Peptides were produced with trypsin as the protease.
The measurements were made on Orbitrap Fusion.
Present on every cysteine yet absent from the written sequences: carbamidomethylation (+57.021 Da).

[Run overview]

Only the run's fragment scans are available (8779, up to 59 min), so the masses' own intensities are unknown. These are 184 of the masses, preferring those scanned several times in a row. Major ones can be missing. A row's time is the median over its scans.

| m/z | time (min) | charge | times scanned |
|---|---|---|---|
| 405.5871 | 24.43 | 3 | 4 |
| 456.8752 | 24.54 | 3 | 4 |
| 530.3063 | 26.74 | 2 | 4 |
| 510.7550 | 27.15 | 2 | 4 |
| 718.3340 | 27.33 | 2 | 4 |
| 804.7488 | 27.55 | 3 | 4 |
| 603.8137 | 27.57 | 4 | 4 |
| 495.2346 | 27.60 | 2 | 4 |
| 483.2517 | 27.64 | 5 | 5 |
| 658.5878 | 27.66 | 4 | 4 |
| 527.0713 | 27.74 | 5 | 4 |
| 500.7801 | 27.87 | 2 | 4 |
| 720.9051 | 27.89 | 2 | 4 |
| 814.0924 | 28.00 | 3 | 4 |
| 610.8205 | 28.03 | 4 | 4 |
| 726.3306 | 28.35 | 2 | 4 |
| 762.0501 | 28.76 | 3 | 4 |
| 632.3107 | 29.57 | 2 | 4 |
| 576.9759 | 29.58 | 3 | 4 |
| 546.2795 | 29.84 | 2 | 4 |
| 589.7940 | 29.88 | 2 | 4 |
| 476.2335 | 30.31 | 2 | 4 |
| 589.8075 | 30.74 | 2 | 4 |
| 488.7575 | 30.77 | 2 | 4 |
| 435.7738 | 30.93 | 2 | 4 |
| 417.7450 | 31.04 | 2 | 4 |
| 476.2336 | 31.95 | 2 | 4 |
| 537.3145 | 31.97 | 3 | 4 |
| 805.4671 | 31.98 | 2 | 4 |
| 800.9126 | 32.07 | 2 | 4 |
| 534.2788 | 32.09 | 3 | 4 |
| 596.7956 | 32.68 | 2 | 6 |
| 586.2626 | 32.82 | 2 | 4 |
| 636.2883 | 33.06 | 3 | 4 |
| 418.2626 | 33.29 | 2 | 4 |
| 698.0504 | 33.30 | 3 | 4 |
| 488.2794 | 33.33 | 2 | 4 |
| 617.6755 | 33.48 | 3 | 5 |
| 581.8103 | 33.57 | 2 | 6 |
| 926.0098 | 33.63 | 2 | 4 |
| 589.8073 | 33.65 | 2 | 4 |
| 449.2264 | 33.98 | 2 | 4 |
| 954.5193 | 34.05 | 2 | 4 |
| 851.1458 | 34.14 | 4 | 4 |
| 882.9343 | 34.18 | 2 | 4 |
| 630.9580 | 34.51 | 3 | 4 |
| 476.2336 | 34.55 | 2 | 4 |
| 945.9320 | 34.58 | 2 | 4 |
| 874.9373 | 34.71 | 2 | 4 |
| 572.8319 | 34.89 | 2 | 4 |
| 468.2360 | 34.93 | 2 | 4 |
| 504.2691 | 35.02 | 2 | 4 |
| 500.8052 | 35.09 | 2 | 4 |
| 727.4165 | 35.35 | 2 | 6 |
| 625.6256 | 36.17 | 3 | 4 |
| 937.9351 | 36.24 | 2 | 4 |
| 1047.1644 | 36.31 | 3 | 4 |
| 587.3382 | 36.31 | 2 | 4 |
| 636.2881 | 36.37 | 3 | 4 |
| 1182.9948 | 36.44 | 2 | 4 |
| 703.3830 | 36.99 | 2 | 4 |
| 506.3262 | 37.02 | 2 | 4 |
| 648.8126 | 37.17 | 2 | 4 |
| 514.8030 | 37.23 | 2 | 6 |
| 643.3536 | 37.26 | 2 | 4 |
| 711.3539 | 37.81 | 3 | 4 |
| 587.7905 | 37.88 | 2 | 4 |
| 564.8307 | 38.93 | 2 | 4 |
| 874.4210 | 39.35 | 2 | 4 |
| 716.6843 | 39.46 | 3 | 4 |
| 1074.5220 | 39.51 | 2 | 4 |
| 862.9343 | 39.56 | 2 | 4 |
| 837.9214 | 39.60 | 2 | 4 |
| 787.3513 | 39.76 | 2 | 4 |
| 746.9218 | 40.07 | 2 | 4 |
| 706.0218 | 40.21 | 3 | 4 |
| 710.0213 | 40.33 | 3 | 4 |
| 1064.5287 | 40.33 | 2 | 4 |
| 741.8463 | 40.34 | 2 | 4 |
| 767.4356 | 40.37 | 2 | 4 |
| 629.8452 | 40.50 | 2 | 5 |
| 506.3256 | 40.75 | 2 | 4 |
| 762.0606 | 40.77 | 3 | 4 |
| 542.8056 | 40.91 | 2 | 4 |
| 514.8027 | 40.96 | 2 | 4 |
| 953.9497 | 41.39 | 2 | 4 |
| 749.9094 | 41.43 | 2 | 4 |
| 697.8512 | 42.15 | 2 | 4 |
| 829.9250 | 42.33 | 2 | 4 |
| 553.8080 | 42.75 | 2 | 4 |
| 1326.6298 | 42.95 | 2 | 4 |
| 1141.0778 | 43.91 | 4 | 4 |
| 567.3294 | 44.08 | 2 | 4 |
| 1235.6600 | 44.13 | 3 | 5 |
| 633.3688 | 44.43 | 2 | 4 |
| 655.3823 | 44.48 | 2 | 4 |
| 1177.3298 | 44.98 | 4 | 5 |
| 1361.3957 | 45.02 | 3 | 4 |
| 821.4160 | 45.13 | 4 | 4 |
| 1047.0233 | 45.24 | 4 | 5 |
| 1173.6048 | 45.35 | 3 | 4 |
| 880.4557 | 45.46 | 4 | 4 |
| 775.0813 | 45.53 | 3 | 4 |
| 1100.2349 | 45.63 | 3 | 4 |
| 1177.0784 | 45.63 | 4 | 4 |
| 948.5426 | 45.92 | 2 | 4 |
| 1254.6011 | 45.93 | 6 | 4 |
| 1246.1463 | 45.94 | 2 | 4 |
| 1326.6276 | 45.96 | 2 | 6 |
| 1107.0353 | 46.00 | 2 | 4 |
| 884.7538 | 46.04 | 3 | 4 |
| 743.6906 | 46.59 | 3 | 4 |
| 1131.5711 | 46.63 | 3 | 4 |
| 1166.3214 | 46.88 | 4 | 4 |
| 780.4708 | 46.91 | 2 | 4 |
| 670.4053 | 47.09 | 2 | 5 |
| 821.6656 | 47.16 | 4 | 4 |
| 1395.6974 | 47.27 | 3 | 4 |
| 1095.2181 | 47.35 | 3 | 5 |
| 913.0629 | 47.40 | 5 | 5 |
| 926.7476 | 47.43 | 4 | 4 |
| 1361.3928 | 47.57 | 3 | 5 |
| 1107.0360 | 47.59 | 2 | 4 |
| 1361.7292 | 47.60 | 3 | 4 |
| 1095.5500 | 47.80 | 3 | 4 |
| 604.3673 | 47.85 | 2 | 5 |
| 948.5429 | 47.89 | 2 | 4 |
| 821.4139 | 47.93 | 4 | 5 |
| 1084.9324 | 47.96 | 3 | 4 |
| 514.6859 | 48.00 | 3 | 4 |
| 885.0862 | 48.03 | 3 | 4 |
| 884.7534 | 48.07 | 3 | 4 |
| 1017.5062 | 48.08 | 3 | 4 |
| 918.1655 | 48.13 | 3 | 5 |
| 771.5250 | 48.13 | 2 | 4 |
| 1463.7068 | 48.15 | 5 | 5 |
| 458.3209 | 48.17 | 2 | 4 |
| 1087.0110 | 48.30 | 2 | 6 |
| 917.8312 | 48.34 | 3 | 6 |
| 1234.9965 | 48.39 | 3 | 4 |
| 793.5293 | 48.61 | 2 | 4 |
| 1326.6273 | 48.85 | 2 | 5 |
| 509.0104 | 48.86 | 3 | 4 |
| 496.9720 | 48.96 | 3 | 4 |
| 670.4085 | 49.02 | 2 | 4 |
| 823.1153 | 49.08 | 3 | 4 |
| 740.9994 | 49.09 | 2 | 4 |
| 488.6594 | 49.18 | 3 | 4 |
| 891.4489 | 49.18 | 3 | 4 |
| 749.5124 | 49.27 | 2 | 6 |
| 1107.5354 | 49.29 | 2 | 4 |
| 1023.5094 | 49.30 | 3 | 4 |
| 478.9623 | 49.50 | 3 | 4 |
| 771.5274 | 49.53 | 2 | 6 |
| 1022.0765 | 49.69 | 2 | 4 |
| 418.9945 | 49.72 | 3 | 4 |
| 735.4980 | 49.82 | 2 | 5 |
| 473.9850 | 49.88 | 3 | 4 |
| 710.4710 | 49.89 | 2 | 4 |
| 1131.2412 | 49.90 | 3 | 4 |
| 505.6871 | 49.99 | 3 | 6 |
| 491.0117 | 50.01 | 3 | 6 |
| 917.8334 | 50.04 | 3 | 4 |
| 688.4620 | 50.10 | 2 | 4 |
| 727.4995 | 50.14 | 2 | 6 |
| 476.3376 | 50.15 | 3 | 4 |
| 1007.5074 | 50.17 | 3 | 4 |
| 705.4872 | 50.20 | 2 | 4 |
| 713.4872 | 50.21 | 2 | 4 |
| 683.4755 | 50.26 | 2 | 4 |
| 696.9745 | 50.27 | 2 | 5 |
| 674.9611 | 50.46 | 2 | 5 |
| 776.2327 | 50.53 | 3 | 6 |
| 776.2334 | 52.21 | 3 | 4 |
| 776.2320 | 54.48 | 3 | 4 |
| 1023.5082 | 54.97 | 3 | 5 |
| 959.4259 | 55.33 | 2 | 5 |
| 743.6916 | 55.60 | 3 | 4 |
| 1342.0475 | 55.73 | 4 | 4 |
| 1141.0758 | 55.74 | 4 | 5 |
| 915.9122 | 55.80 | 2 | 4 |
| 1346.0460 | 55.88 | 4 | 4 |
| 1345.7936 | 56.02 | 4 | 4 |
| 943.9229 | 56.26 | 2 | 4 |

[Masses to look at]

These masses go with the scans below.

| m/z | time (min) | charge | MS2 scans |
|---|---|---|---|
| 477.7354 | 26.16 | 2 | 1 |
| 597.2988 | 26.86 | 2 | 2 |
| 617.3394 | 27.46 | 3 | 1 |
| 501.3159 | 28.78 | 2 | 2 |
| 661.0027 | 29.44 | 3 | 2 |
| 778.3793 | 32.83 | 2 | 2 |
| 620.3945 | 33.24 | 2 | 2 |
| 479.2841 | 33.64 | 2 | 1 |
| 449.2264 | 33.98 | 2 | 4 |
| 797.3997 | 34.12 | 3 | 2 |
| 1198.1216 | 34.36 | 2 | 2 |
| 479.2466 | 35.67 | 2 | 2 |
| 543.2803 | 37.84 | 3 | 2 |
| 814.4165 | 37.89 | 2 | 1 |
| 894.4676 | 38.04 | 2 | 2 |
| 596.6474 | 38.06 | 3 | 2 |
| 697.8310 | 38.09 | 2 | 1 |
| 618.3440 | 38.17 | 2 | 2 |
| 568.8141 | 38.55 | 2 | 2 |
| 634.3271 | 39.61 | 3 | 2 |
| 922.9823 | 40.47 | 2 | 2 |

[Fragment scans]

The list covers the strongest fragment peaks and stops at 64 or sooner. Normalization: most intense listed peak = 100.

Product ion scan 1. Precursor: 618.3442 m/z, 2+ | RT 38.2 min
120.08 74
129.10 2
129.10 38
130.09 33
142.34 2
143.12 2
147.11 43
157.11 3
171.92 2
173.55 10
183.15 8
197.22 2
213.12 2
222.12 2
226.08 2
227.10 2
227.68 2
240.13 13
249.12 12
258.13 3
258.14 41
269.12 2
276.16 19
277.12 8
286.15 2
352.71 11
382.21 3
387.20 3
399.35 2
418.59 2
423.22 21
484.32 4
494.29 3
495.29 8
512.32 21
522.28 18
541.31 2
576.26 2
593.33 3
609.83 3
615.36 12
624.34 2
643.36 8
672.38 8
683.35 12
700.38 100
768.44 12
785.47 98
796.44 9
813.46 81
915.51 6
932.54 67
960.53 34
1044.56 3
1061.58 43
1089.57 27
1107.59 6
Candidates, best first:
  RELLMGIFEK - 0.99
Peak annotations:
120.08 74 imm(F)
129.10 2 none
129.10 38 y1-H2O
130.09 33 y1-NH3
142.34 2 none
143.12 2 none
147.11 43 y1
157.11 3 none
171.92 2 none
173.55 10 none
183.15 8 none
197.22 2 none
213.12 2 none
222.12 2 none
226.08 2 none
227.10 2 none
227.68 2 none
240.13 13 none
249.12 12 int. FE-CO
258.13 3 none
258.14 41 y2-H2O
269.12 2 b2-NH3
276.16 19 y2
277.12 8 int. FE
286.15 2 b2
352.71 11 none
382.21 3 b3-NH3
387.20 3 none
399.35 2 none
418.59 2 none
423.22 21 y3
484.32 4 a4
494.29 3 none
495.29 8 b4-NH3
512.32 21 b4
522.28 18 none
541.31 2 none
576.26 2 none
593.33 3 y5
609.83 3 prec-NH3 2+
615.36 12 a5
624.34 2 none
643.36 8 b5
672.38 8 a6
683.35 12 b6-NH3
700.38 100 b6
768.44 12 none
785.47 98 a7
796.44 9 b7-NH3
813.46 81 b7
915.51 6 none
932.54 67 a8
960.53 34 b8
1044.56 3 none
1061.58 43 a9
1089.57 27 b9
1107.59 6 none

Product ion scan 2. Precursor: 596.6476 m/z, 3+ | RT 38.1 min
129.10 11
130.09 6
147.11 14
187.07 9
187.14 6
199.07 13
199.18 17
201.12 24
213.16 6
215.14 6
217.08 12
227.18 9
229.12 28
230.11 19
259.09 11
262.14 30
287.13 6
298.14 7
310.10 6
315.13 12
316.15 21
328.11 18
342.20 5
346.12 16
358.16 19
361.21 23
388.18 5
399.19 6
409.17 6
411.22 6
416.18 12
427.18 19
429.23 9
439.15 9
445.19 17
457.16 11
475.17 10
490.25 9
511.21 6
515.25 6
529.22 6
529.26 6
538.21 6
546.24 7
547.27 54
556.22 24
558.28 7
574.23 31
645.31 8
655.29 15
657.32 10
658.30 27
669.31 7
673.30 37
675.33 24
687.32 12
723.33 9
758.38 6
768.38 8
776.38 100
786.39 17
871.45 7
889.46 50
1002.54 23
Candidates, best first:
  VEESEVIIITQGEVDK - 0.99
Peak annotations:
129.10 11 y1-H2O
130.09 6 y1-NH3
147.11 14 y1
187.07 9 int. GE
187.14 6 int. IT-CO
199.07 13 int. ES-H2O
199.18 17 int. II-CO
201.12 24 a2
213.16 6 int. VI
215.14 6 int. IT
217.08 12 int. ES
227.18 9 int. II
229.12 28 b2
230.11 19 int. TQ
259.09 11 int. EE
262.14 30 y2
287.13 6 int. TQG
298.14 7 int. SEV-H2O
310.10 6 none
315.13 12 int. QGE
316.15 21 int. SEV
328.11 18 int. EES-H2O
342.20 5 int. EVI
346.12 16 int. EES
358.16 19 b3
361.21 23 y3
388.18 5 none
399.19 6 none
409.17 6 none
411.22 6 none
416.18 12 int. TQGE
427.18 19 b4-H2O
429.23 9 int. SEVI
439.15 9 none
445.19 17 b4
457.16 11 none
475.17 10 int. EESE
490.25 9 y4
511.21 6 none
515.25 6 none
529.22 6 none
529.26 6 y5-H2O
538.21 6 none
546.24 7 a5
547.27 54 y5
556.22 24 b5-H2O
558.28 7 none
574.23 31 b5
645.31 8 a6
655.29 15 b6-H2O
657.32 10 y6-H2O
658.30 27 y6-NH3
669.31 7 none
673.30 37 b6
675.33 24 y6
687.32 12 none
723.33 9 none
758.38 6 none
768.38 8 b7-H2O
776.38 100 y7
786.39 17 b7
871.45 7 y8-H2O
889.46 50 y8
1002.54 23 y9

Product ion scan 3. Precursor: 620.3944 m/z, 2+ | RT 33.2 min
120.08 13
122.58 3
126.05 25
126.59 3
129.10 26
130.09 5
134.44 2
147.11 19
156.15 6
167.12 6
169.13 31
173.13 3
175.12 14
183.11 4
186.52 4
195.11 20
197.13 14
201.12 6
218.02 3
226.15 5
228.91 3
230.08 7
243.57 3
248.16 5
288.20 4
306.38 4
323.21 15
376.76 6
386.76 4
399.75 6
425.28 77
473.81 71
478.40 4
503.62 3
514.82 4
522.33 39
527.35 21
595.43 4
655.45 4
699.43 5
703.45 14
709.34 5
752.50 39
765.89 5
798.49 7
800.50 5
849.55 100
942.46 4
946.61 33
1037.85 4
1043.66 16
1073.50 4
Candidates, best first:
  PVPPPPKPAIVK - 0.99
Peak annotations:
120.08 13 none
122.58 3 none
126.05 25 none
126.59 3 none
129.10 26 y1-H2O
130.09 5 y1-NH3
134.44 2 none
147.11 19 y1
156.15 6 none
167.12 6 int. PP-CO
169.13 31 a2
173.13 3 none
175.12 14 none
183.11 4 none
186.52 4 none
195.11 20 int. PP
197.13 14 b2
201.12 6 none
218.02 3 none
226.15 5 int. PK
228.91 3 none
230.08 7 none
243.57 3 none
248.16 5 none
288.20 4 none
306.38 4 none
323.21 15 int. PPK
376.76 6 y7 2+
386.76 4 none
399.75 6 none
425.28 77 y8 2+
473.81 71 y9 2+
478.40 4 none
503.62 3 none
514.82 4 none
522.33 39 y10 2+
527.35 21 y5
595.43 4 none
655.45 4 y6
699.43 5 none
703.45 14 none
709.34 5 none
752.50 39 y7
765.89 5 none
798.49 7 none
800.50 5 none
849.55 100 y8
942.46 4 none
946.61 33 y9
1037.85 4 none
1043.66 16 y10
1073.50 4 none

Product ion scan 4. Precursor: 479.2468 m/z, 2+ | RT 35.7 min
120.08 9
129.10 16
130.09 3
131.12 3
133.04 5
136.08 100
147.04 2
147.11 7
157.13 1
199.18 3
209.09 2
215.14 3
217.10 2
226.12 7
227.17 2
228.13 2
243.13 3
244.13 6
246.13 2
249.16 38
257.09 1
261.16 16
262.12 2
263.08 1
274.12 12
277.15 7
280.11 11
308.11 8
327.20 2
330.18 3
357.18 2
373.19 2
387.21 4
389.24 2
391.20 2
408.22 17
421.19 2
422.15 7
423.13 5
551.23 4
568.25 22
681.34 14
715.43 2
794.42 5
Candidates, best first:
  YLICFNK - 0.99
Peak annotations:
120.08 9 imm(F)
129.10 16 y1-H2O
130.09 3 y1-NH3
131.12 3 none
133.04 5 imm(C(cam))
136.08 100 imm(Y)
147.04 2 none
147.11 7 y1
157.13 1 none
199.18 3 int. LI-CO
209.09 2 none
215.14 3 none
217.10 2 none
226.12 7 none
227.17 2 int. LI
228.13 2 none
243.13 3 none
244.13 6 y2-NH3
246.13 2 int. IC-CO
249.16 38 a2
257.09 1 none
261.16 16 y2
262.12 2 int. FN
263.08 1 none
274.12 12 int. IC
277.15 7 b2
280.11 11 int. CF-CO
308.11 8 int. CF
327.20 2 none
330.18 3 none
357.18 2 none
373.19 2 none
387.21 4 int. LIC
389.24 2 none
391.20 2 y3-NH3
408.22 17 y3
421.19 2 int. ICF
422.15 7 int. CFN
423.13 5 none
551.23 4 y4-NH3
568.25 22 y4
681.34 14 y5
715.43 2 none
794.42 5 y6

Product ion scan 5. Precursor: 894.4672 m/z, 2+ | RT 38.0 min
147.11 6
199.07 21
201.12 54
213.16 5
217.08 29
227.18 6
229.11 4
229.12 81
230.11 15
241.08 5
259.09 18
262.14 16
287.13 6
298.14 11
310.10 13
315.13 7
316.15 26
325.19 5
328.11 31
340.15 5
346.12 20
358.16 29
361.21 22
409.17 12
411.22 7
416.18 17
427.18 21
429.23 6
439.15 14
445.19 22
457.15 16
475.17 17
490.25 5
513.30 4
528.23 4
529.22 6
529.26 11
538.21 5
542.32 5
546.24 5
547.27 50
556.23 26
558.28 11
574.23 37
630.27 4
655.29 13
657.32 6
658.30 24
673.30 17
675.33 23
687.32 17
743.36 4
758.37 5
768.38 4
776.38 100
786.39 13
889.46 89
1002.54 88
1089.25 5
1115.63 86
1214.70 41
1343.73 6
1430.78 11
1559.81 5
The same neutral mass as scan 2, at another charge and at about the same time. Recurring here: that scan's y2, y3, y4, y5, y6, y7, y8 and y9.
Candidates, best first:
  VEESEVIIITQGEVDK - 0.99
Peak annotations:
147.11 6 y1
199.07 21 int. ES-H2O
201.12 54 a2
213.16 5 int. VI
217.08 29 int. ES
227.18 6 int. II
229.11 4 none
229.12 81 b2
230.11 15 int. TQ
241.08 5 int. EE-H2O
259.09 18 int. EE
262.14 16 y2
287.13 6 int. TQG
298.14 11 int. SEV-H2O
310.10 13 none
315.13 7 int. QGE
316.15 26 int. SEV
325.19 5 none
328.11 31 int. EES-H2O
340.15 5 b3-H2O
346.12 20 int. EES
358.16 29 b3
361.21 22 y3
409.17 12 none
411.22 7 none
416.18 17 int. TQGE
427.18 21 b4-H2O
429.23 6 int. SEVI
439.15 14 none
445.19 22 b4
457.15 16 none
475.17 17 int. EESE
490.25 5 y4
513.30 4 none
528.23 4 none
529.22 6 none
529.26 11 y5-H2O
538.21 5 none
542.32 5 none
546.24 5 a5
547.27 50 y5
556.23 26 b5-H2O
558.28 11 none
574.23 37 b5
630.27 4 none
655.29 13 b6-H2O
657.32 6 y6-H2O
658.30 24 y6-NH3
673.30 17 b6
675.33 23 y6
687.32 17 none
743.36 4 none
758.37 5 y7-H2O
768.38 4 b7-H2O
776.38 100 y7
786.39 13 b7
889.46 89 y8
1002.54 88 y9
1089.25 5 none
1115.63 86 y10
1214.70 41 y11
1343.73 6 y12
1430.78 11 y13
1559.81 5 y14

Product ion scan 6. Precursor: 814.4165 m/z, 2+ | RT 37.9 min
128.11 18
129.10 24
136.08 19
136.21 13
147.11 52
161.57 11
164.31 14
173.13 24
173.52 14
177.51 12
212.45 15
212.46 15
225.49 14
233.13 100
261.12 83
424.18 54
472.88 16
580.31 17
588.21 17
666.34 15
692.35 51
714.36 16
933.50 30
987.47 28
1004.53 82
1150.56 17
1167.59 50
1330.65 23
Candidates, best first:
  VTPYYALQHNFFK - 0.99
Peak annotations:
128.11 18 none
129.10 24 y1-H2O
136.08 19 imm(Y)
136.21 13 none
147.11 52 y1
161.57 11 none
164.31 14 none
173.13 24 a2
173.52 14 none
177.51 12 none
212.45 15 none
212.46 15 none
225.49 14 none
233.13 100 int. PY-CO
261.12 83 int. PY
424.18 54 int. PYY
472.88 16 none
580.31 17 none
588.21 17 none
666.34 15 none
692.35 51 y5
714.36 16 y11 2+
933.50 30 y7
987.47 28 none
1004.53 82 y8
1150.56 17 y9-NH3
1167.59 50 y9
1330.65 23 y10

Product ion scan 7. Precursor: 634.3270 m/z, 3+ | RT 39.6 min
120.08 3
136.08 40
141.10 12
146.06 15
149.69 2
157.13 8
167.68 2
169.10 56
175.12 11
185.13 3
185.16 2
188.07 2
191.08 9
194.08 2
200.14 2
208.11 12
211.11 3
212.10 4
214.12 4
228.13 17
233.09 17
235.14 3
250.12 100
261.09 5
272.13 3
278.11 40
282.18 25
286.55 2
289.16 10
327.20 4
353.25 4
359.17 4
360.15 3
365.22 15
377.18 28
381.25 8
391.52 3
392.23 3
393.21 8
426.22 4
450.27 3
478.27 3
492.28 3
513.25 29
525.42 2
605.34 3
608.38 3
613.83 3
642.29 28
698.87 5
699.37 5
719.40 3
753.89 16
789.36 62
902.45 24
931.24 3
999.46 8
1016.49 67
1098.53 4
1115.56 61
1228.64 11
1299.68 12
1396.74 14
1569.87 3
Candidates, best first:
  NYVQPAIVNLFESHNR - 0.99
Peak annotations:
120.08 3 imm(F)
136.08 40 imm(Y)
141.10 12 int. PA-CO
146.06 15 none
149.69 2 none
157.13 8 int. AI-CO
167.68 2 none
169.10 56 int. PA
175.12 11 y1
185.13 3 int. AI
185.16 2 none
188.07 2 none
191.08 9 none
194.08 2 none
200.14 2 int. VQ-CO
208.11 12 none
211.11 3 none
212.10 4 none
214.12 4 int. VN
228.13 17 int. VQ
233.09 17 none
235.14 3 none
250.12 100 a2
261.09 5 b2-NH3
272.13 3 y2-NH3
278.11 40 b2
282.18 25 int. PAI
286.55 2 none
289.16 10 y2
327.20 4 int. IVN
353.25 4 none
359.17 4 b3-H2O
360.15 3 b3-NH3
365.22 15 none
377.18 28 b3
381.25 8 int. PAIV
391.52 3 none
392.23 3 none
393.21 8 none
426.22 4 y3
450.27 3 none
478.27 3 none
492.28 3 none
513.25 29 y4
525.42 2 none
605.34 3 none
608.38 3 int. PAIVNL
613.83 3 none
642.29 28 y5
698.87 5 y12 2+
699.37 5 y12 2+ isotope
719.40 3 none
753.89 16 y13-H2O 2+
789.36 62 y6
902.45 24 y7
931.24 3 none
999.46 8 y8-NH3
1016.49 67 y8
1098.53 4 y9-NH3
1115.56 61 y9
1228.64 11 y10
1299.68 12 y11
1396.74 14 y12
1569.87 3 none

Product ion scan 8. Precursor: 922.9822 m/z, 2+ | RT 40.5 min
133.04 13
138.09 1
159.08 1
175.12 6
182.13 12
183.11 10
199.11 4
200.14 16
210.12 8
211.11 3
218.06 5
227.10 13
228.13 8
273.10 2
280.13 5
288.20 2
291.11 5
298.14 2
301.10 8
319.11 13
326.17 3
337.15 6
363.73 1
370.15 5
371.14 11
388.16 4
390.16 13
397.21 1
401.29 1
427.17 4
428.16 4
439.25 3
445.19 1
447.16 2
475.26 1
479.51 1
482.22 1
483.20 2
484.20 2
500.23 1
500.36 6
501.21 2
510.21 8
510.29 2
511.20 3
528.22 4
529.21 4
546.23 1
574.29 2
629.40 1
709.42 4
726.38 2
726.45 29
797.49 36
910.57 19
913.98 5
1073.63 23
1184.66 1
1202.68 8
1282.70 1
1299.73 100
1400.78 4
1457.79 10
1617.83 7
Candidates, best first:
  QVCGTPEYIAPEVILR - 0.99
Peak annotations:
133.04 13 imm(C(cam))
138.09 1 none
159.08 1 int. GT
175.12 6 y1
182.13 12 none
183.11 10 none
199.11 4 int. TP
200.14 16 a2
210.12 8 b2-H2O
211.11 3 b2-NH3
218.06 5 int. CG
227.10 13 int. PE
228.13 8 b2
273.10 2 none
280.13 5 int. APE-H2O
288.20 2 y2
291.11 5 none
298.14 2 int. APE
301.10 8 int. CGT-H2O
319.11 13 int. CGT
326.17 3 int. PEV
337.15 6 none
363.73 1 none
370.15 5 b3-H2O
371.14 11 b3-NH3
388.16 4 b3
390.16 13 int. PEY
397.21 1 int. APEV
401.29 1 y3
427.17 4 b4-H2O
428.16 4 b4-NH3
439.25 3 int. PEVI
445.19 1 b4
447.16 2 none
475.26 1 none
479.51 1 none
482.22 1 none
483.20 2 none
484.20 2 none
500.23 1 none
500.36 6 y4
501.21 2 none
510.21 8 none
510.29 2 none
511.20 3 none
528.22 4 b5-H2O
529.21 4 b5-NH3
546.23 1 b5
574.29 2 int. PEYIA
629.40 1 y5
709.42 4 y6-NH3
726.38 2 none
726.45 29 y6
797.49 36 y7
910.57 19 y8
913.98 5 prec-H2O 2+
1073.63 23 y9
1184.66 1 y10-H2O
1202.68 8 y10
1282.70 1 y11-NH3
1299.73 100 y11
1400.78 4 y12
1457.79 10 y13
1617.83 7 y14

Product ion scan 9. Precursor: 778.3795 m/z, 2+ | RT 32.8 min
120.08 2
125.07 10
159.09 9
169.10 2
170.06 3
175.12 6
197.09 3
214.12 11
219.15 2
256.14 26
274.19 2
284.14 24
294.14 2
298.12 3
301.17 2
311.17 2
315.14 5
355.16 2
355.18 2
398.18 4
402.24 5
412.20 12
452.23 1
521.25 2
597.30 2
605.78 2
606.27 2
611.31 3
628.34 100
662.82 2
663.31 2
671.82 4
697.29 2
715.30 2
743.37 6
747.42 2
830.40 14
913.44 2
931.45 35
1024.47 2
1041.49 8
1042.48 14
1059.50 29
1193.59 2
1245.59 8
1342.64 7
Candidates, best first:
  VNPWQTSDPEQVR - 0.99
Peak annotations:
120.08 2 none
125.07 10 none
159.09 9 imm(W)
169.10 2 none
170.06 3 none
175.12 6 y1
197.09 3 b2-NH3
214.12 11 b2
219.15 2 none
256.14 26 int. PW-CO
274.19 2 y2
284.14 24 int. PW
294.14 2 b3-NH3
298.12 3 none
301.17 2 none
311.17 2 b3
315.14 5 int. WQ
355.16 2 int. PEQ
355.18 2 none
398.18 4 int. NPW
402.24 5 y3
412.20 12 int. PWQ
452.23 1 none
521.25 2 y9-H2O 2+
597.30 2 none
605.78 2 none
606.27 2 none
611.31 3 y5-NH3
628.34 100 y5
662.82 2 y11-H2O 2+
663.31 2 y11-NH3 2+
671.82 4 y11 2+
697.29 2 none
715.30 2 int. PWQTSD
743.37 6 y6
747.42 2 none
830.40 14 y7
913.44 2 y8-H2O
931.45 35 y8
1024.47 2 none
1041.49 8 y9-H2O
1042.48 14 y9-NH3
1059.50 29 y9
1193.59 2 none
1245.59 8 y10
1342.64 7 y11

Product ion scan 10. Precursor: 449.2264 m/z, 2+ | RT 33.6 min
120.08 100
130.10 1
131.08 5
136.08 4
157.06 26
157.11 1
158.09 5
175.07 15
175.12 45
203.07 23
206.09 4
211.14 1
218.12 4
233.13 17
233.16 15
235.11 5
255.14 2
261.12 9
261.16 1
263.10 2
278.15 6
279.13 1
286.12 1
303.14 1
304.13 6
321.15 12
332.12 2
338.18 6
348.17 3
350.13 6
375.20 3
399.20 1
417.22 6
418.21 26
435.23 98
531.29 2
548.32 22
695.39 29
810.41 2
Candidates, best first:
  SDFIPYR - 0.99
Peak annotations:
120.08 100 imm(F)
130.10 1 none
131.08 5 none
136.08 4 imm(Y)
157.06 26 none
157.11 1 y1-H2O
158.09 5 y1-NH3
175.07 15 a2
175.12 45 y1
203.07 23 b2
206.09 4 none
211.14 1 int. IP
218.12 4 none
233.13 17 int. PY-CO
233.16 15 int. FI-CO
235.11 5 int. DF-CO
255.14 2 none
261.12 9 int. PY
261.16 1 int. FI
263.10 2 int. DF
278.15 6 none
279.13 1 none
286.12 1 none
303.14 1 none
304.13 6 none
321.15 12 y2-NH3
332.12 2 b3-H2O
338.18 6 y2
348.17 3 none
350.13 6 b3
375.20 3 none
399.20 1 none
417.22 6 y3-H2O
418.21 26 y3-NH3
435.23 98 y3
531.29 2 y4-NH3
548.32 22 y4
695.39 29 y5
810.41 2 y6

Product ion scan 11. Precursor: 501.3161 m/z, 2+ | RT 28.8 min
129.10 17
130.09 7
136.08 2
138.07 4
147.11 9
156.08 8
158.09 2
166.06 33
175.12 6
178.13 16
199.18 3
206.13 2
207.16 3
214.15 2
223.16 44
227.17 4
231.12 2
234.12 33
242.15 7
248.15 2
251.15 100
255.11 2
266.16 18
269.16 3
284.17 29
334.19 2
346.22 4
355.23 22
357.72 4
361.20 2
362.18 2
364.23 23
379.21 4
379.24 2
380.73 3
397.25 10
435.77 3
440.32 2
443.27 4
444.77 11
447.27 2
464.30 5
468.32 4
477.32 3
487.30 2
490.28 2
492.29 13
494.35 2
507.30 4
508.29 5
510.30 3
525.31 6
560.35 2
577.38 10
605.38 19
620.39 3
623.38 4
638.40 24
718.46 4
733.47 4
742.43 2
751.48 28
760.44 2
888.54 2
Candidates, best first:
  LHIIQLHK - 0.99
Peak annotations:
129.10 17 y1-H2O
130.09 7 y1-NH3
136.08 2 none
138.07 4 none
147.11 9 y1
156.08 8 none
158.09 2 none
166.06 33 none
175.12 6 none
178.13 16 none
199.18 3 int. II-CO
206.13 2 none
207.16 3 none
214.15 2 int. IQ-CO
223.16 44 a2
227.17 4 int. II
231.12 2 none
234.12 33 none
242.15 7 int. IQ
248.15 2 none
251.15 100 b2
255.11 2 none
266.16 18 y2-H2O
269.16 3 none
284.17 29 y2
334.19 2 none
346.22 4 b3-H2O
355.23 22 int. IIQ
357.72 4 none
361.20 2 none
362.18 2 none
364.23 23 b3
379.21 4 int. QLH
379.24 2 y3-H2O
380.73 3 none
397.25 10 y3
435.77 3 none
440.32 2 none
443.27 4 none
444.77 11 y7 2+
447.27 2 none
464.30 5 none
468.32 4 int. IIQL
477.32 3 b4
487.30 2 none
490.28 2 none
492.29 13 int. HIIQ
494.35 2 none
507.30 4 y4-H2O
508.29 5 y4-NH3
510.30 3 none
525.31 6 y4
560.35 2 none
577.38 10 a5
605.38 19 b5
620.39 3 none
623.38 4 none
638.40 24 y5
718.46 4 b6
733.47 4 none
742.43 2 none
751.48 28 y6
760.44 2 none
888.54 2 y7

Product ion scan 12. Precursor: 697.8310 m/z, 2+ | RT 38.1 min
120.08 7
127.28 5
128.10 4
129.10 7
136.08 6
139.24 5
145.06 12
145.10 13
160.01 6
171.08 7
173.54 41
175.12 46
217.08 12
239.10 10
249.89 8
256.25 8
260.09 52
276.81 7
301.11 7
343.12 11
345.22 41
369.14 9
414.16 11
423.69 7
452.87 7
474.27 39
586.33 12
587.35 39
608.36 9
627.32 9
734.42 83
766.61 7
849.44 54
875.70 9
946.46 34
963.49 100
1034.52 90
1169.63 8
Candidates, best first:
  SGDTANDFIEGLR - 0.99
Peak annotations:
120.08 7 imm(F)
127.28 5 none
128.10 4 none
129.10 7 none
136.08 6 none
139.24 5 none
145.06 12 b2
145.10 13 none
160.01 6 none
171.08 7 none
173.54 41 none
175.12 46 y1
217.08 12 int. DT
239.10 10 none
249.89 8 none
256.25 8 none
260.09 52 b3
276.81 7 none
301.11 7 none
343.12 11 b4-H2O
345.22 41 y3
369.14 9 none
414.16 11 b5-H2O
423.69 7 none
452.87 7 none
474.27 39 y4
586.33 12 none
587.35 39 y5
608.36 9 none
627.32 9 none
734.42 83 y6
766.61 7 none
849.44 54 y7
875.70 9 none
946.46 34 y8-NH3
963.49 100 y8
1034.52 90 y9
1169.63 8 none

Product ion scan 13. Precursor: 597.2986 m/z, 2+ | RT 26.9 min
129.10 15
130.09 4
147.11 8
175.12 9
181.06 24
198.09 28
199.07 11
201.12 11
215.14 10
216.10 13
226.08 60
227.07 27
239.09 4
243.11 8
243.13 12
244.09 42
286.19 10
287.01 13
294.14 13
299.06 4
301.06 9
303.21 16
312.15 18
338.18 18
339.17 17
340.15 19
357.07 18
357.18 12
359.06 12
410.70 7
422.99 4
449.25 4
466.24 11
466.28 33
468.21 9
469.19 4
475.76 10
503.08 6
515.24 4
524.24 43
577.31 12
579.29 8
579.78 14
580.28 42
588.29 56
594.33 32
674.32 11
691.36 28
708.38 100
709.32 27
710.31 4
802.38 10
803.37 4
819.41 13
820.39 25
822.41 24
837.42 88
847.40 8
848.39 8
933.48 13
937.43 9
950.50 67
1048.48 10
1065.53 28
Candidates, best first:
  QDLENQYRK - 0.99
Peak annotations:
129.10 15 y1-H2O
130.09 4 y1-NH3
147.11 8 y1
175.12 9 none
181.06 24 none
198.09 28 none
199.07 11 none
201.12 11 none
215.14 10 int. LE-CO
216.10 13 a2
226.08 60 b2-H2O
227.07 27 b2-NH3
239.09 4 none
243.11 8 int. NQ
243.13 12 int. LE
244.09 42 b2
286.19 10 y2-NH3
287.01 13 none
294.14 13 none
299.06 4 none
301.06 9 none
303.21 16 y2
312.15 18 none
338.18 18 none
339.17 17 b3-H2O
340.15 19 b3-NH3
357.07 18 none
357.18 12 b3
359.06 12 none
410.70 7 y6-NH3 2+
422.99 4 none
449.25 4 y3-NH3
466.24 11 none
466.28 33 y3
468.21 9 b4-H2O
469.19 4 b4-NH3
475.76 10 y7 2+
503.08 6 none
515.24 4 b8-H2O 2+
524.24 43 b8 2+
577.31 12 y4-NH3
579.29 8 none
579.78 14 none
580.28 42 none
588.29 56 prec-H2O 2+
594.33 32 y4
674.32 11 none
691.36 28 none
708.38 100 y5
709.32 27 none
710.31 4 b6-H2O
802.38 10 none
803.37 4 none
819.41 13 y6-H2O
820.39 25 y6-NH3
822.41 24 none
837.42 88 y6
847.40 8 none
848.39 8 none
933.48 13 y7-NH3
937.43 9 none
950.50 67 y7
1048.48 10 none
1065.53 28 y8

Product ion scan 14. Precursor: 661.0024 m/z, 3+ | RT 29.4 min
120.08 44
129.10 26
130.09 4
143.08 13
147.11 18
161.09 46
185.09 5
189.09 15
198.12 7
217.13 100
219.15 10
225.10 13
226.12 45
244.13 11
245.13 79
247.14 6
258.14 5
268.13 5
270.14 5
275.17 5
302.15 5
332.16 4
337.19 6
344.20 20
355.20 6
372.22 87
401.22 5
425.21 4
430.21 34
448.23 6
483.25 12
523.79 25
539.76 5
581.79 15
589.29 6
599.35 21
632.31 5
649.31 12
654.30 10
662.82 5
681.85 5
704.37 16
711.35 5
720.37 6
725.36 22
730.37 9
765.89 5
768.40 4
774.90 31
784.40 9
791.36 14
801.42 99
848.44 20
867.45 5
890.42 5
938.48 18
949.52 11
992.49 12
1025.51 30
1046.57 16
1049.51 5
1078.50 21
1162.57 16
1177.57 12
Candidates, best first:
  TSPFVSTVHSHPGFQPQK - 0.99
Peak annotations:
120.08 44 imm(F)
129.10 26 y1-H2O
130.09 4 y1-NH3
143.08 13 none
147.11 18 y1
161.09 46 a2
185.09 5 int. SP
189.09 15 b2
198.12 7 int. QP-CO
217.13 100 int. PF-CO
219.15 10 int. FV-CO
225.10 13 int. HS
226.12 45 int. QP
244.13 11 none
245.13 79 int. PF
247.14 6 int. FV
258.14 5 a3
268.13 5 b3-H2O
270.14 5 none
275.17 5 y2
302.15 5 int. PGF
332.16 4 int. SPF
337.19 6 none
344.20 20 int. PFV
355.20 6 y3-NH3
372.22 87 y3
401.22 5 y7 2+
425.21 4 int. STVH
430.21 34 int. PGFQ
448.23 6 none
483.25 12 y4-NH3
523.79 25 none
539.76 5 none
581.79 15 y10 2+
589.29 6 none
599.35 21 none
632.31 5 none
649.31 12 none
654.30 10 none
662.82 5 none
681.85 5 y12 2+
704.37 16 y6
711.35 5 none
720.37 6 none
725.36 22 y13 2+
730.37 9 none
765.89 5 y14-H2O 2+
768.40 4 none
774.90 31 y14 2+
784.40 9 y7-NH3
791.36 14 none
801.42 99 y7
848.44 20 y15 2+
867.45 5 none
890.42 5 none
938.48 18 y8
949.52 11 none
992.49 12 none
1025.51 30 y9
1046.57 16 none
1049.51 5 none
1078.50 21 none
1162.57 16 y10
1177.57 12 none

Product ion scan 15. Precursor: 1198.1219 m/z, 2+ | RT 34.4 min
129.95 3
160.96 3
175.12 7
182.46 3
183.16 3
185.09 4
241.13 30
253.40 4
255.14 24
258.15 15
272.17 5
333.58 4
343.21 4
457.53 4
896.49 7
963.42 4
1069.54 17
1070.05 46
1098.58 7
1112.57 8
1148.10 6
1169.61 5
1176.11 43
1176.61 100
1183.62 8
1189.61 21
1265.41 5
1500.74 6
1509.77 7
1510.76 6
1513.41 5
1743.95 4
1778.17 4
Candidates, best first:
  TRPPSLFSPENATTPTAAAAAAPR - 0.90
Peak annotations:
129.95 3 none
160.96 3 none
175.12 7 y1
182.46 3 none
183.16 3 none
185.09 4 none
241.13 30 b2-NH3
253.40 4 none
255.14 24 y2-NH3
258.15 15 b2
272.17 5 y2
333.58 4 none
343.21 4 y3
457.53 4 none
896.49 7 y10
963.42 4 none
1069.54 17 y22 2+
1070.05 46 none
1098.58 7 y12
1112.57 8 b10
1148.10 6 none
1169.61 5 y13
1176.11 43 none
1176.61 100 none
1183.62 8 none
1189.61 21 prec-NH3 2+
1265.41 5 none
1500.74 6 none
1509.77 7 y16
1510.76 6 none
1513.41 5 none
1743.95 4 none
1778.17 4 none

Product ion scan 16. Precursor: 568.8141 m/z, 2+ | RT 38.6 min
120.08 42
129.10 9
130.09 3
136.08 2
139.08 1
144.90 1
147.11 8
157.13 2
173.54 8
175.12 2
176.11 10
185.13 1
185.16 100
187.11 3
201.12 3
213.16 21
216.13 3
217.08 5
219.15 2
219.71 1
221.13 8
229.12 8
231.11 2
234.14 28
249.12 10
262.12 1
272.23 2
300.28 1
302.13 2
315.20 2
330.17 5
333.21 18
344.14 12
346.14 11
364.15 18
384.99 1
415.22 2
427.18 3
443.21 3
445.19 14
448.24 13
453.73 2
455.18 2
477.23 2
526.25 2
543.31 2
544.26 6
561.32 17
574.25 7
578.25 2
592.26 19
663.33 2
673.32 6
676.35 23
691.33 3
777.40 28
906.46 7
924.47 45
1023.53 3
Candidates, best first:
  LVFTDLDVSK - 0.99
Peak annotations:
120.08 42 imm(F)
129.10 9 y1-H2O
130.09 3 y1-NH3
136.08 2 none
139.08 1 none
144.90 1 none
147.11 8 y1
157.13 2 none
173.54 8 none
175.12 2 none
176.11 10 none
185.13 1 none
185.16 100 a2
187.11 3 int. VS
201.12 3 int. DL-CO
213.16 21 b2
216.13 3 y2-H2O
217.08 5 int. TD
219.15 2 none
219.71 1 none
221.13 8 int. FT-CO
229.12 8 int. DL
231.11 2 int. FT-H2O
234.14 28 y2
249.12 10 int. FT
262.12 1 none
272.23 2 none
300.28 1 none
302.13 2 int. DVS
315.20 2 y3-H2O
330.17 5 y6-NH3 2+
333.21 18 y3
344.14 12 int. DLD
346.14 11 int. FTD-H2O
364.15 18 int. FTD
384.99 1 none
415.22 2 int. LDVS
427.18 3 none
443.21 3 int. DLDV
445.19 14 int. TDLD
448.24 13 y4
453.73 2 y8-H2O 2+
455.18 2 none
477.23 2 int. FTDL
526.25 2 none
543.31 2 y5-H2O
544.26 6 none
561.32 17 y5
574.25 7 none
578.25 2 none
592.26 19 none
663.33 2 none
673.32 6 none
676.35 23 y6
691.33 3 none
777.40 28 y7
906.46 7 y8-H2O
924.47 45 y8
1023.53 3 y9

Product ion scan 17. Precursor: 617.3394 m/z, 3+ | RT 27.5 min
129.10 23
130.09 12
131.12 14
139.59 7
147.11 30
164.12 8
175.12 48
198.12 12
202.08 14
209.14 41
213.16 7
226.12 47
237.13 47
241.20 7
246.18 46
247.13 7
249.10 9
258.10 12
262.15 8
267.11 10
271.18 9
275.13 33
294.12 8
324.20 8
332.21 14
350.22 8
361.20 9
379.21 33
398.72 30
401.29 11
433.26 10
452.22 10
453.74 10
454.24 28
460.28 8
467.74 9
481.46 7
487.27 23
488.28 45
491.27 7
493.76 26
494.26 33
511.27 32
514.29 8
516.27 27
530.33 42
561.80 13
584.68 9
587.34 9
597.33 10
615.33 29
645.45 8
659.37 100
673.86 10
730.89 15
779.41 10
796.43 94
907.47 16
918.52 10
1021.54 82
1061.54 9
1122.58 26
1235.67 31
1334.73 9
Candidates, best first:
  IQHHVITPQHEEIIR - 0.99
Peak annotations:
129.10 23 none
130.09 12 none
131.12 14 none
139.59 7 none
147.11 30 none
164.12 8 none
175.12 48 y1
198.12 12 int. PQ-CO
202.08 14 none
209.14 41 int. HV-CO
213.16 7 int. VI
226.12 47 int. PQ
237.13 47 int. HV
241.20 7 none
246.18 46 none
247.13 7 int. HH-CO
249.10 9 int. HE-H2O
258.10 12 none
262.15 8 none
267.11 10 int. HE
271.18 9 y2-NH3
275.13 33 int. HH
294.12 8 none
324.20 8 none
332.21 14 none
350.22 8 int. HVI
361.20 9 b3-H2O
379.21 33 b3
398.72 30 y6 2+
401.29 11 y3
433.26 10 none
452.22 10 none
453.74 10 y7-H2O 2+
454.24 28 y7-NH3 2+
460.28 8 none
467.74 9 none
481.46 7 none
487.27 23 int. HHVI
488.28 45 a4
491.27 7 y12 3+
493.76 26 none
494.26 33 none
511.27 32 y8 2+
514.29 8 none
516.27 27 b4
530.33 42 y4
561.80 13 y9 2+
584.68 9 none
587.34 9 a5
597.33 10 none
615.33 29 b5
645.45 8 none
659.37 100 y5
673.86 10 none
730.89 15 none
779.41 10 y6-NH3
796.43 94 y6
907.47 16 y7-NH3
918.52 10 none
1021.54 82 y8
1061.54 9 none
1122.58 26 y9
1235.67 31 y10
1334.73 9 y11

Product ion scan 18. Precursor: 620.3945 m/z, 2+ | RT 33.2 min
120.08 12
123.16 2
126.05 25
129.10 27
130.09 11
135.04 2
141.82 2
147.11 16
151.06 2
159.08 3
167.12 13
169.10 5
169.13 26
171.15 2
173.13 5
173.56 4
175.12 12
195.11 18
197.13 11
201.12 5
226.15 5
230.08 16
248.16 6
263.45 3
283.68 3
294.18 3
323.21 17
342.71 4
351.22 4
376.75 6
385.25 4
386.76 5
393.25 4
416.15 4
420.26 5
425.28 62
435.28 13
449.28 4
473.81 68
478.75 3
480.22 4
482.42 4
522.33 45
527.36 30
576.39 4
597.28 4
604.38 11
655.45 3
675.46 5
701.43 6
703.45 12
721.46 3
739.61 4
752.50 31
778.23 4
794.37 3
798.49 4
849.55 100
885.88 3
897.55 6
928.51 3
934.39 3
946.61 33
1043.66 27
Same precursor as scan 3 and at about the same time. Shared peaks include scan 3's y7, y7 2+, y8, y8 2+, y9, y9 2+, y10 and y10 2+.
Candidates, best first:
  PVPPPPKPAIVK - 0.99
Peak annotations:
120.08 12 none
123.16 2 none
126.05 25 none
129.10 27 y1-H2O
130.09 11 y1-NH3
135.04 2 none
141.82 2 none
147.11 16 y1
151.06 2 none
159.08 3 none
167.12 13 int. PP-CO
169.10 5 int. PA
169.13 26 a2
171.15 2 none
173.13 5 none
173.56 4 none
175.12 12 none
195.11 18 int. PP
197.13 11 b2
201.12 5 none
226.15 5 int. PK
230.08 16 none
248.16 6 none
263.45 3 none
283.68 3 none
294.18 3 b3
323.21 17 int. PPK
342.71 4 none
351.22 4 none
376.75 6 y7 2+
385.25 4 none
386.76 5 none
393.25 4 none
416.15 4 none
420.26 5 int. PPPK
425.28 62 y8 2+
435.28 13 none
449.28 4 none
473.81 68 y9 2+
478.75 3 none
480.22 4 none
482.42 4 none
522.33 45 y10 2+
527.36 30 y5
576.39 4 none
597.28 4 none
604.38 11 int. PPKPAI
655.45 3 y6
675.46 5 none
701.43 6 none
703.45 12 none
721.46 3 none
739.61 4 none
752.50 31 y7
778.23 4 none
794.37 3 none
798.49 4 none
849.55 100 y8
885.88 3 none
897.55 6 none
928.51 3 none
934.39 3 none
946.61 33 y9
1043.66 27 y10

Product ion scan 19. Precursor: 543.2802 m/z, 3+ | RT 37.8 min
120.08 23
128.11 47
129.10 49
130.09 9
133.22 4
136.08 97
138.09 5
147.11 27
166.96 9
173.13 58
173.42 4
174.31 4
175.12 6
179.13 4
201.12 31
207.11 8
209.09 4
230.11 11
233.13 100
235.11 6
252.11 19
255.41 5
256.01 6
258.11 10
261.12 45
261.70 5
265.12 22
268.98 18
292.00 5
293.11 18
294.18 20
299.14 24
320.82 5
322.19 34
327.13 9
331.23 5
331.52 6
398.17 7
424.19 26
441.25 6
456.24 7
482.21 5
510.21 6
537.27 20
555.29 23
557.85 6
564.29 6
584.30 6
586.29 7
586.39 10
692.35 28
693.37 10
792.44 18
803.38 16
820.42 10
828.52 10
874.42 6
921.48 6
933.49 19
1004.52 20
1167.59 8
Same neutral mass as scan 6, in a different charge state and at about the same time. Recurring here: scan 6's y1, y5, y7, y8 and y9.
Candidates, best first:
  VTPYYALQHNFFK - 0.99
Peak annotations:
120.08 23 imm(F)
128.11 47 none
129.10 49 y1-H2O
130.09 9 y1-NH3
133.22 4 none
136.08 97 imm(Y)
138.09 5 none
147.11 27 y1
166.96 9 none
173.13 58 a2
173.42 4 none
174.31 4 none
175.12 6 none
179.13 4 none
201.12 31 b2
207.11 8 int. YA-CO
209.09 4 none
230.11 11 none
233.13 100 int. PY-CO
235.11 6 int. YA
252.11 19 int. HN
255.41 5 none
256.01 6 none
258.11 10 none
261.12 45 int. PY
261.70 5 none
265.12 22 none
268.98 18 none
292.00 5 none
293.11 18 none
294.18 20 y2
299.14 24 int. YY-CO
320.82 5 none
322.19 34 none
327.13 9 int. YY
331.23 5 none
331.52 6 none
398.17 7 int. YYA
424.19 26 int. PYY
441.25 6 y3
456.24 7 none
482.21 5 none
510.21 6 none
537.27 20 none
555.29 23 y4
557.85 6 none
564.29 6 none
584.30 6 y9 2+
586.29 7 none
586.39 10 none
692.35 28 y5
693.37 10 none
792.44 18 none
803.38 16 y6-NH3
820.42 10 y6
828.52 10 none
874.42 6 none
921.48 6 none
933.49 19 y7
1004.52 20 y8
1167.59 8 y9

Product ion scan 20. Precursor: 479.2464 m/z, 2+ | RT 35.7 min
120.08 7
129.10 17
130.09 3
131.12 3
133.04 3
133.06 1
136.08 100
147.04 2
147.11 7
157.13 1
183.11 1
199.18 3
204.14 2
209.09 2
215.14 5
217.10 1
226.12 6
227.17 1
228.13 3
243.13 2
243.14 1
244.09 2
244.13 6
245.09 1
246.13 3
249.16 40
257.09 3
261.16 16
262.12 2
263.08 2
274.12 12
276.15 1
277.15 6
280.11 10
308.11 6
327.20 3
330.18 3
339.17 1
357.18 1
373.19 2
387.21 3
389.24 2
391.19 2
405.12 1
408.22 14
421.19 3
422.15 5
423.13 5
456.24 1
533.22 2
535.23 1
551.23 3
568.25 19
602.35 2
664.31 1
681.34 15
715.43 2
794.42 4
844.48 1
Same precursor as scan 4 and at about the same time. The peaks in common include scan 4's b2, y1, y2, y3, y4, y5 and y6.
Candidates, best first:
  YLICFNK - 0.99
Peak annotations:
120.08 7 imm(F)
129.10 17 y1-H2O
130.09 3 y1-NH3
131.12 3 none
133.04 3 imm(C(cam))
133.06 1 none
136.08 100 imm(Y)
147.04 2 none
147.11 7 y1
157.13 1 none
183.11 1 none
199.18 3 int. LI-CO
204.14 2 none
209.09 2 none
215.14 5 none
217.10 1 none
226.12 6 none
227.17 1 int. LI
228.13 3 none
243.13 2 none
243.14 1 y2-H2O
244.09 2 none
244.13 6 y2-NH3
245.09 1 none
246.13 3 int. IC-CO
249.16 40 a2
257.09 3 none
261.16 16 y2
262.12 2 int. FN
263.08 2 none
274.12 12 int. IC
276.15 1 none
277.15 6 b2
280.11 10 int. CF-CO
308.11 6 int. CF
327.20 3 none
330.18 3 none
339.17 1 none
357.18 1 none
373.19 2 none
387.21 3 int. LIC
389.24 2 none
391.19 2 y3-NH3
405.12 1 none
408.22 14 y3
421.19 3 int. ICF
422.15 5 int. CFN
423.13 5 none
456.24 1 none
533.22 2 none
535.23 1 int. ICFN
551.23 3 y4-NH3
568.25 19 y4
602.35 2 none
664.31 1 y5-NH3
681.34 15 y5
715.43 2 none
794.42 4 y6
844.48 1 none

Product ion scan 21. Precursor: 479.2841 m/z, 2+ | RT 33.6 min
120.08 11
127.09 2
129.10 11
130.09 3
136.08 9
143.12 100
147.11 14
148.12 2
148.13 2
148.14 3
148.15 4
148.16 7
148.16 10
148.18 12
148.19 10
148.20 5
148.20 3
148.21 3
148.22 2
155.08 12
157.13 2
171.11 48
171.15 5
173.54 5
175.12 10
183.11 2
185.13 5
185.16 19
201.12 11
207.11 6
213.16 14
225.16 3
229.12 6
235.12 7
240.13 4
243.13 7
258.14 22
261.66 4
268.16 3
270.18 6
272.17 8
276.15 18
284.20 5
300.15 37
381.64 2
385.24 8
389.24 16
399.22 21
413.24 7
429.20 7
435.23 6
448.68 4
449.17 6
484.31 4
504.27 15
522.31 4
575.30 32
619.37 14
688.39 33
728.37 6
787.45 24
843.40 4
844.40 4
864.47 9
Candidates, best first:
  AVVLADIEK - 0.99
Peak annotations:
120.08 11 none
127.09 2 none
129.10 11 y1-H2O
130.09 3 y1-NH3
136.08 9 none
143.12 100 a2
147.11 14 y1
148.12 2 none
148.13 2 none
148.14 3 none
148.15 4 none
148.16 7 none
148.16 10 none
148.18 12 none
148.19 10 none
148.20 5 none
148.20 3 none
148.21 3 none
148.22 2 none
155.08 12 none
157.13 2 int. LA-CO
171.11 48 b2
171.15 5 none
173.54 5 none
175.12 10 none
183.11 2 none
185.13 5 int. LA
185.16 19 int. VL-CO
201.12 11 int. DI-CO
207.11 6 none
213.16 14 int. VL
225.16 3 none
229.12 6 int. DI
235.12 7 none
240.13 4 none
243.13 7 int. IE
258.14 22 y2-H2O
261.66 4 none
268.16 3 none
270.18 6 b3
272.17 8 none
276.15 18 y2
284.20 5 int. VLA
300.15 37 int. LAD
381.64 2 none
385.24 8 none
389.24 16 y3
399.22 21 int. VLAD
413.24 7 int. LADI
429.20 7 int. ADIE
435.23 6 none
448.68 4 none
449.17 6 none
484.31 4 none
504.27 15 y4
522.31 4 none
575.30 32 y5
619.37 14 none
688.39 33 y6
728.37 6 none
787.45 24 y7
843.40 4 none
844.40 4 none
864.47 9 none

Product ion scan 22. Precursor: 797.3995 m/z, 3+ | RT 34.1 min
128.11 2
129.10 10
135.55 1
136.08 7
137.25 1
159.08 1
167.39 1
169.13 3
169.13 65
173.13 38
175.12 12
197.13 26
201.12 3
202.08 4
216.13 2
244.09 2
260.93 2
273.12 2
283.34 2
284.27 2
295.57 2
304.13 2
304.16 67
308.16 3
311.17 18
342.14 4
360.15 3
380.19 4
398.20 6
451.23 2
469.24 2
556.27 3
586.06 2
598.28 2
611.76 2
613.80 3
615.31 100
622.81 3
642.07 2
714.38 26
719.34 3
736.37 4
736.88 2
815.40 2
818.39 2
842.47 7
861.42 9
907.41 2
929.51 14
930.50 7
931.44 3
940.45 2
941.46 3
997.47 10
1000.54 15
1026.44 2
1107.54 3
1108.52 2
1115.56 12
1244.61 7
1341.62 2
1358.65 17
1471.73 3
Candidates, best first:
  SIPVNSASYLNEDASKVPVDER - 0.99
Peak annotations:
128.11 2 none
129.10 10 none
135.55 1 none
136.08 7 imm(Y)
137.25 1 none
159.08 1 int. SA
167.39 1 none
169.13 3 none
169.13 65 int. PV-CO
173.13 38 a2
175.12 12 y1
197.13 26 int. PV
201.12 3 b2
202.08 4 int. NS
216.13 2 int. SK
244.09 2 int. NE
260.93 2 none
273.12 2 int. NSA
283.34 2 none
284.27 2 none
295.57 2 none
304.13 2 none
304.16 67 y2
308.16 3 y5 2+
311.17 18 int. PVN
342.14 4 none
360.15 3 int. NSAS
380.19 4 none
398.20 6 int. PVNS
451.23 2 none
469.24 2 int. PVNSA
556.27 3 int. PVNSAS
586.06 2 none
598.28 2 y5-NH3
611.76 2 none
613.80 3 y11-H2O 2+
615.31 100 y5
622.81 3 y11 2+
642.07 2 none
714.38 26 y6
719.34 3 none
736.37 4 y13 2+
736.88 2 none
815.40 2 none
818.39 2 none
842.47 7 y7
861.42 9 y15 2+
907.41 2 none
929.51 14 y8
930.50 7 none
931.44 3 y17-H2O 2+
940.45 2 y17 2+
941.46 3 none
997.47 10 y18 2+
1000.54 15 y9
1026.44 2 none
1107.54 3 none
1108.52 2 none
1115.56 12 y10
1244.61 7 y11
1341.62 2 y12-NH3
1358.65 17 y12
1471.73 3 y13

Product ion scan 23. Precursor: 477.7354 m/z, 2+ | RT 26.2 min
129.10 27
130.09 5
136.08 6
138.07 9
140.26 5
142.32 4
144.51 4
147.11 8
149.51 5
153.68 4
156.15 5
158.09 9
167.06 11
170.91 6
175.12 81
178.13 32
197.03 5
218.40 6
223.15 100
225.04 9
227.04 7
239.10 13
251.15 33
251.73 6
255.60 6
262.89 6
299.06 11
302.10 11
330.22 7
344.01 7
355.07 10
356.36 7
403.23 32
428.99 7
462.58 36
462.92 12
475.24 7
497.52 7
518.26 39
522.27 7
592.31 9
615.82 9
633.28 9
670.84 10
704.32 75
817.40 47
Candidates, best first:
  HIADDLDR - 0.99
Peak annotations:
129.10 27 none
130.09 5 none
136.08 6 none
138.07 9 none
140.26 5 none
142.32 4 none
144.51 4 none
147.11 8 none
149.51 5 none
153.68 4 none
156.15 5 none
158.09 9 y1-NH3
167.06 11 none
170.91 6 none
175.12 81 y1
178.13 32 none
197.03 5 none
218.40 6 none
223.15 100 a2
225.04 9 none
227.04 7 none
239.10 13 none
251.15 33 b2
251.73 6 none
255.60 6 none
262.89 6 none
299.06 11 none
302.10 11 int. ADD
330.22 7 none
344.01 7 none
355.07 10 none
356.36 7 none
403.23 32 y3
428.99 7 none
462.58 36 none
462.92 12 none
475.24 7 none
497.52 7 none
518.26 39 y4
522.27 7 none
592.31 9 none
615.82 9 none
633.28 9 y5
670.84 10 none
704.32 75 y6
817.40 47 y7

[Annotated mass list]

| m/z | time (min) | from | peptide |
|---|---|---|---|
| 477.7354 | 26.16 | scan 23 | HIADDLDR |
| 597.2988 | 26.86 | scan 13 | QDLENQYRK |
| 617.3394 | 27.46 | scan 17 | IQHHVITPQHEEIIR |
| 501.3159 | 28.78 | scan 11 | LHIIQLHK |
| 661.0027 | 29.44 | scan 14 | TSPFVSTVHSHPGFQPQK |
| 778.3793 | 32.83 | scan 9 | VNPWQTSDPEQVR |
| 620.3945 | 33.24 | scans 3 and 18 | PVPPPPKPAIVK |
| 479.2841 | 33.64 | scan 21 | AVVLADIEK |
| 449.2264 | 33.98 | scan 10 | SDFIPYR |
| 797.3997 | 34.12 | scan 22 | SIPVNSASYLNEDASKVPVDER |
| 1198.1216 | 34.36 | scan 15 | TRPPSLFSPENATTPTAAAAAAPR |
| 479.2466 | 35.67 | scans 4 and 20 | YLICFNK |
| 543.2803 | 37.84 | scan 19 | VTPYYALQHNFFK |
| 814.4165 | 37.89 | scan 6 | VTPYYALQHNFFK |
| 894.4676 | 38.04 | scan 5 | VEESEVIIITQGEVDK |
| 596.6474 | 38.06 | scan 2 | VEESEVIIITQGEVDK |
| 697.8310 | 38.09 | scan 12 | SGDTANDFIEGLR |
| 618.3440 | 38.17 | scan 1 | RELLMGIFEK |
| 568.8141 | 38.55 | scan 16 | LVFTDLDVSK |
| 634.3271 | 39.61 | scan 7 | NYVQPAIVNLFESHNR |
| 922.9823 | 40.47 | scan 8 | QVCGTPEYIAPEVILR |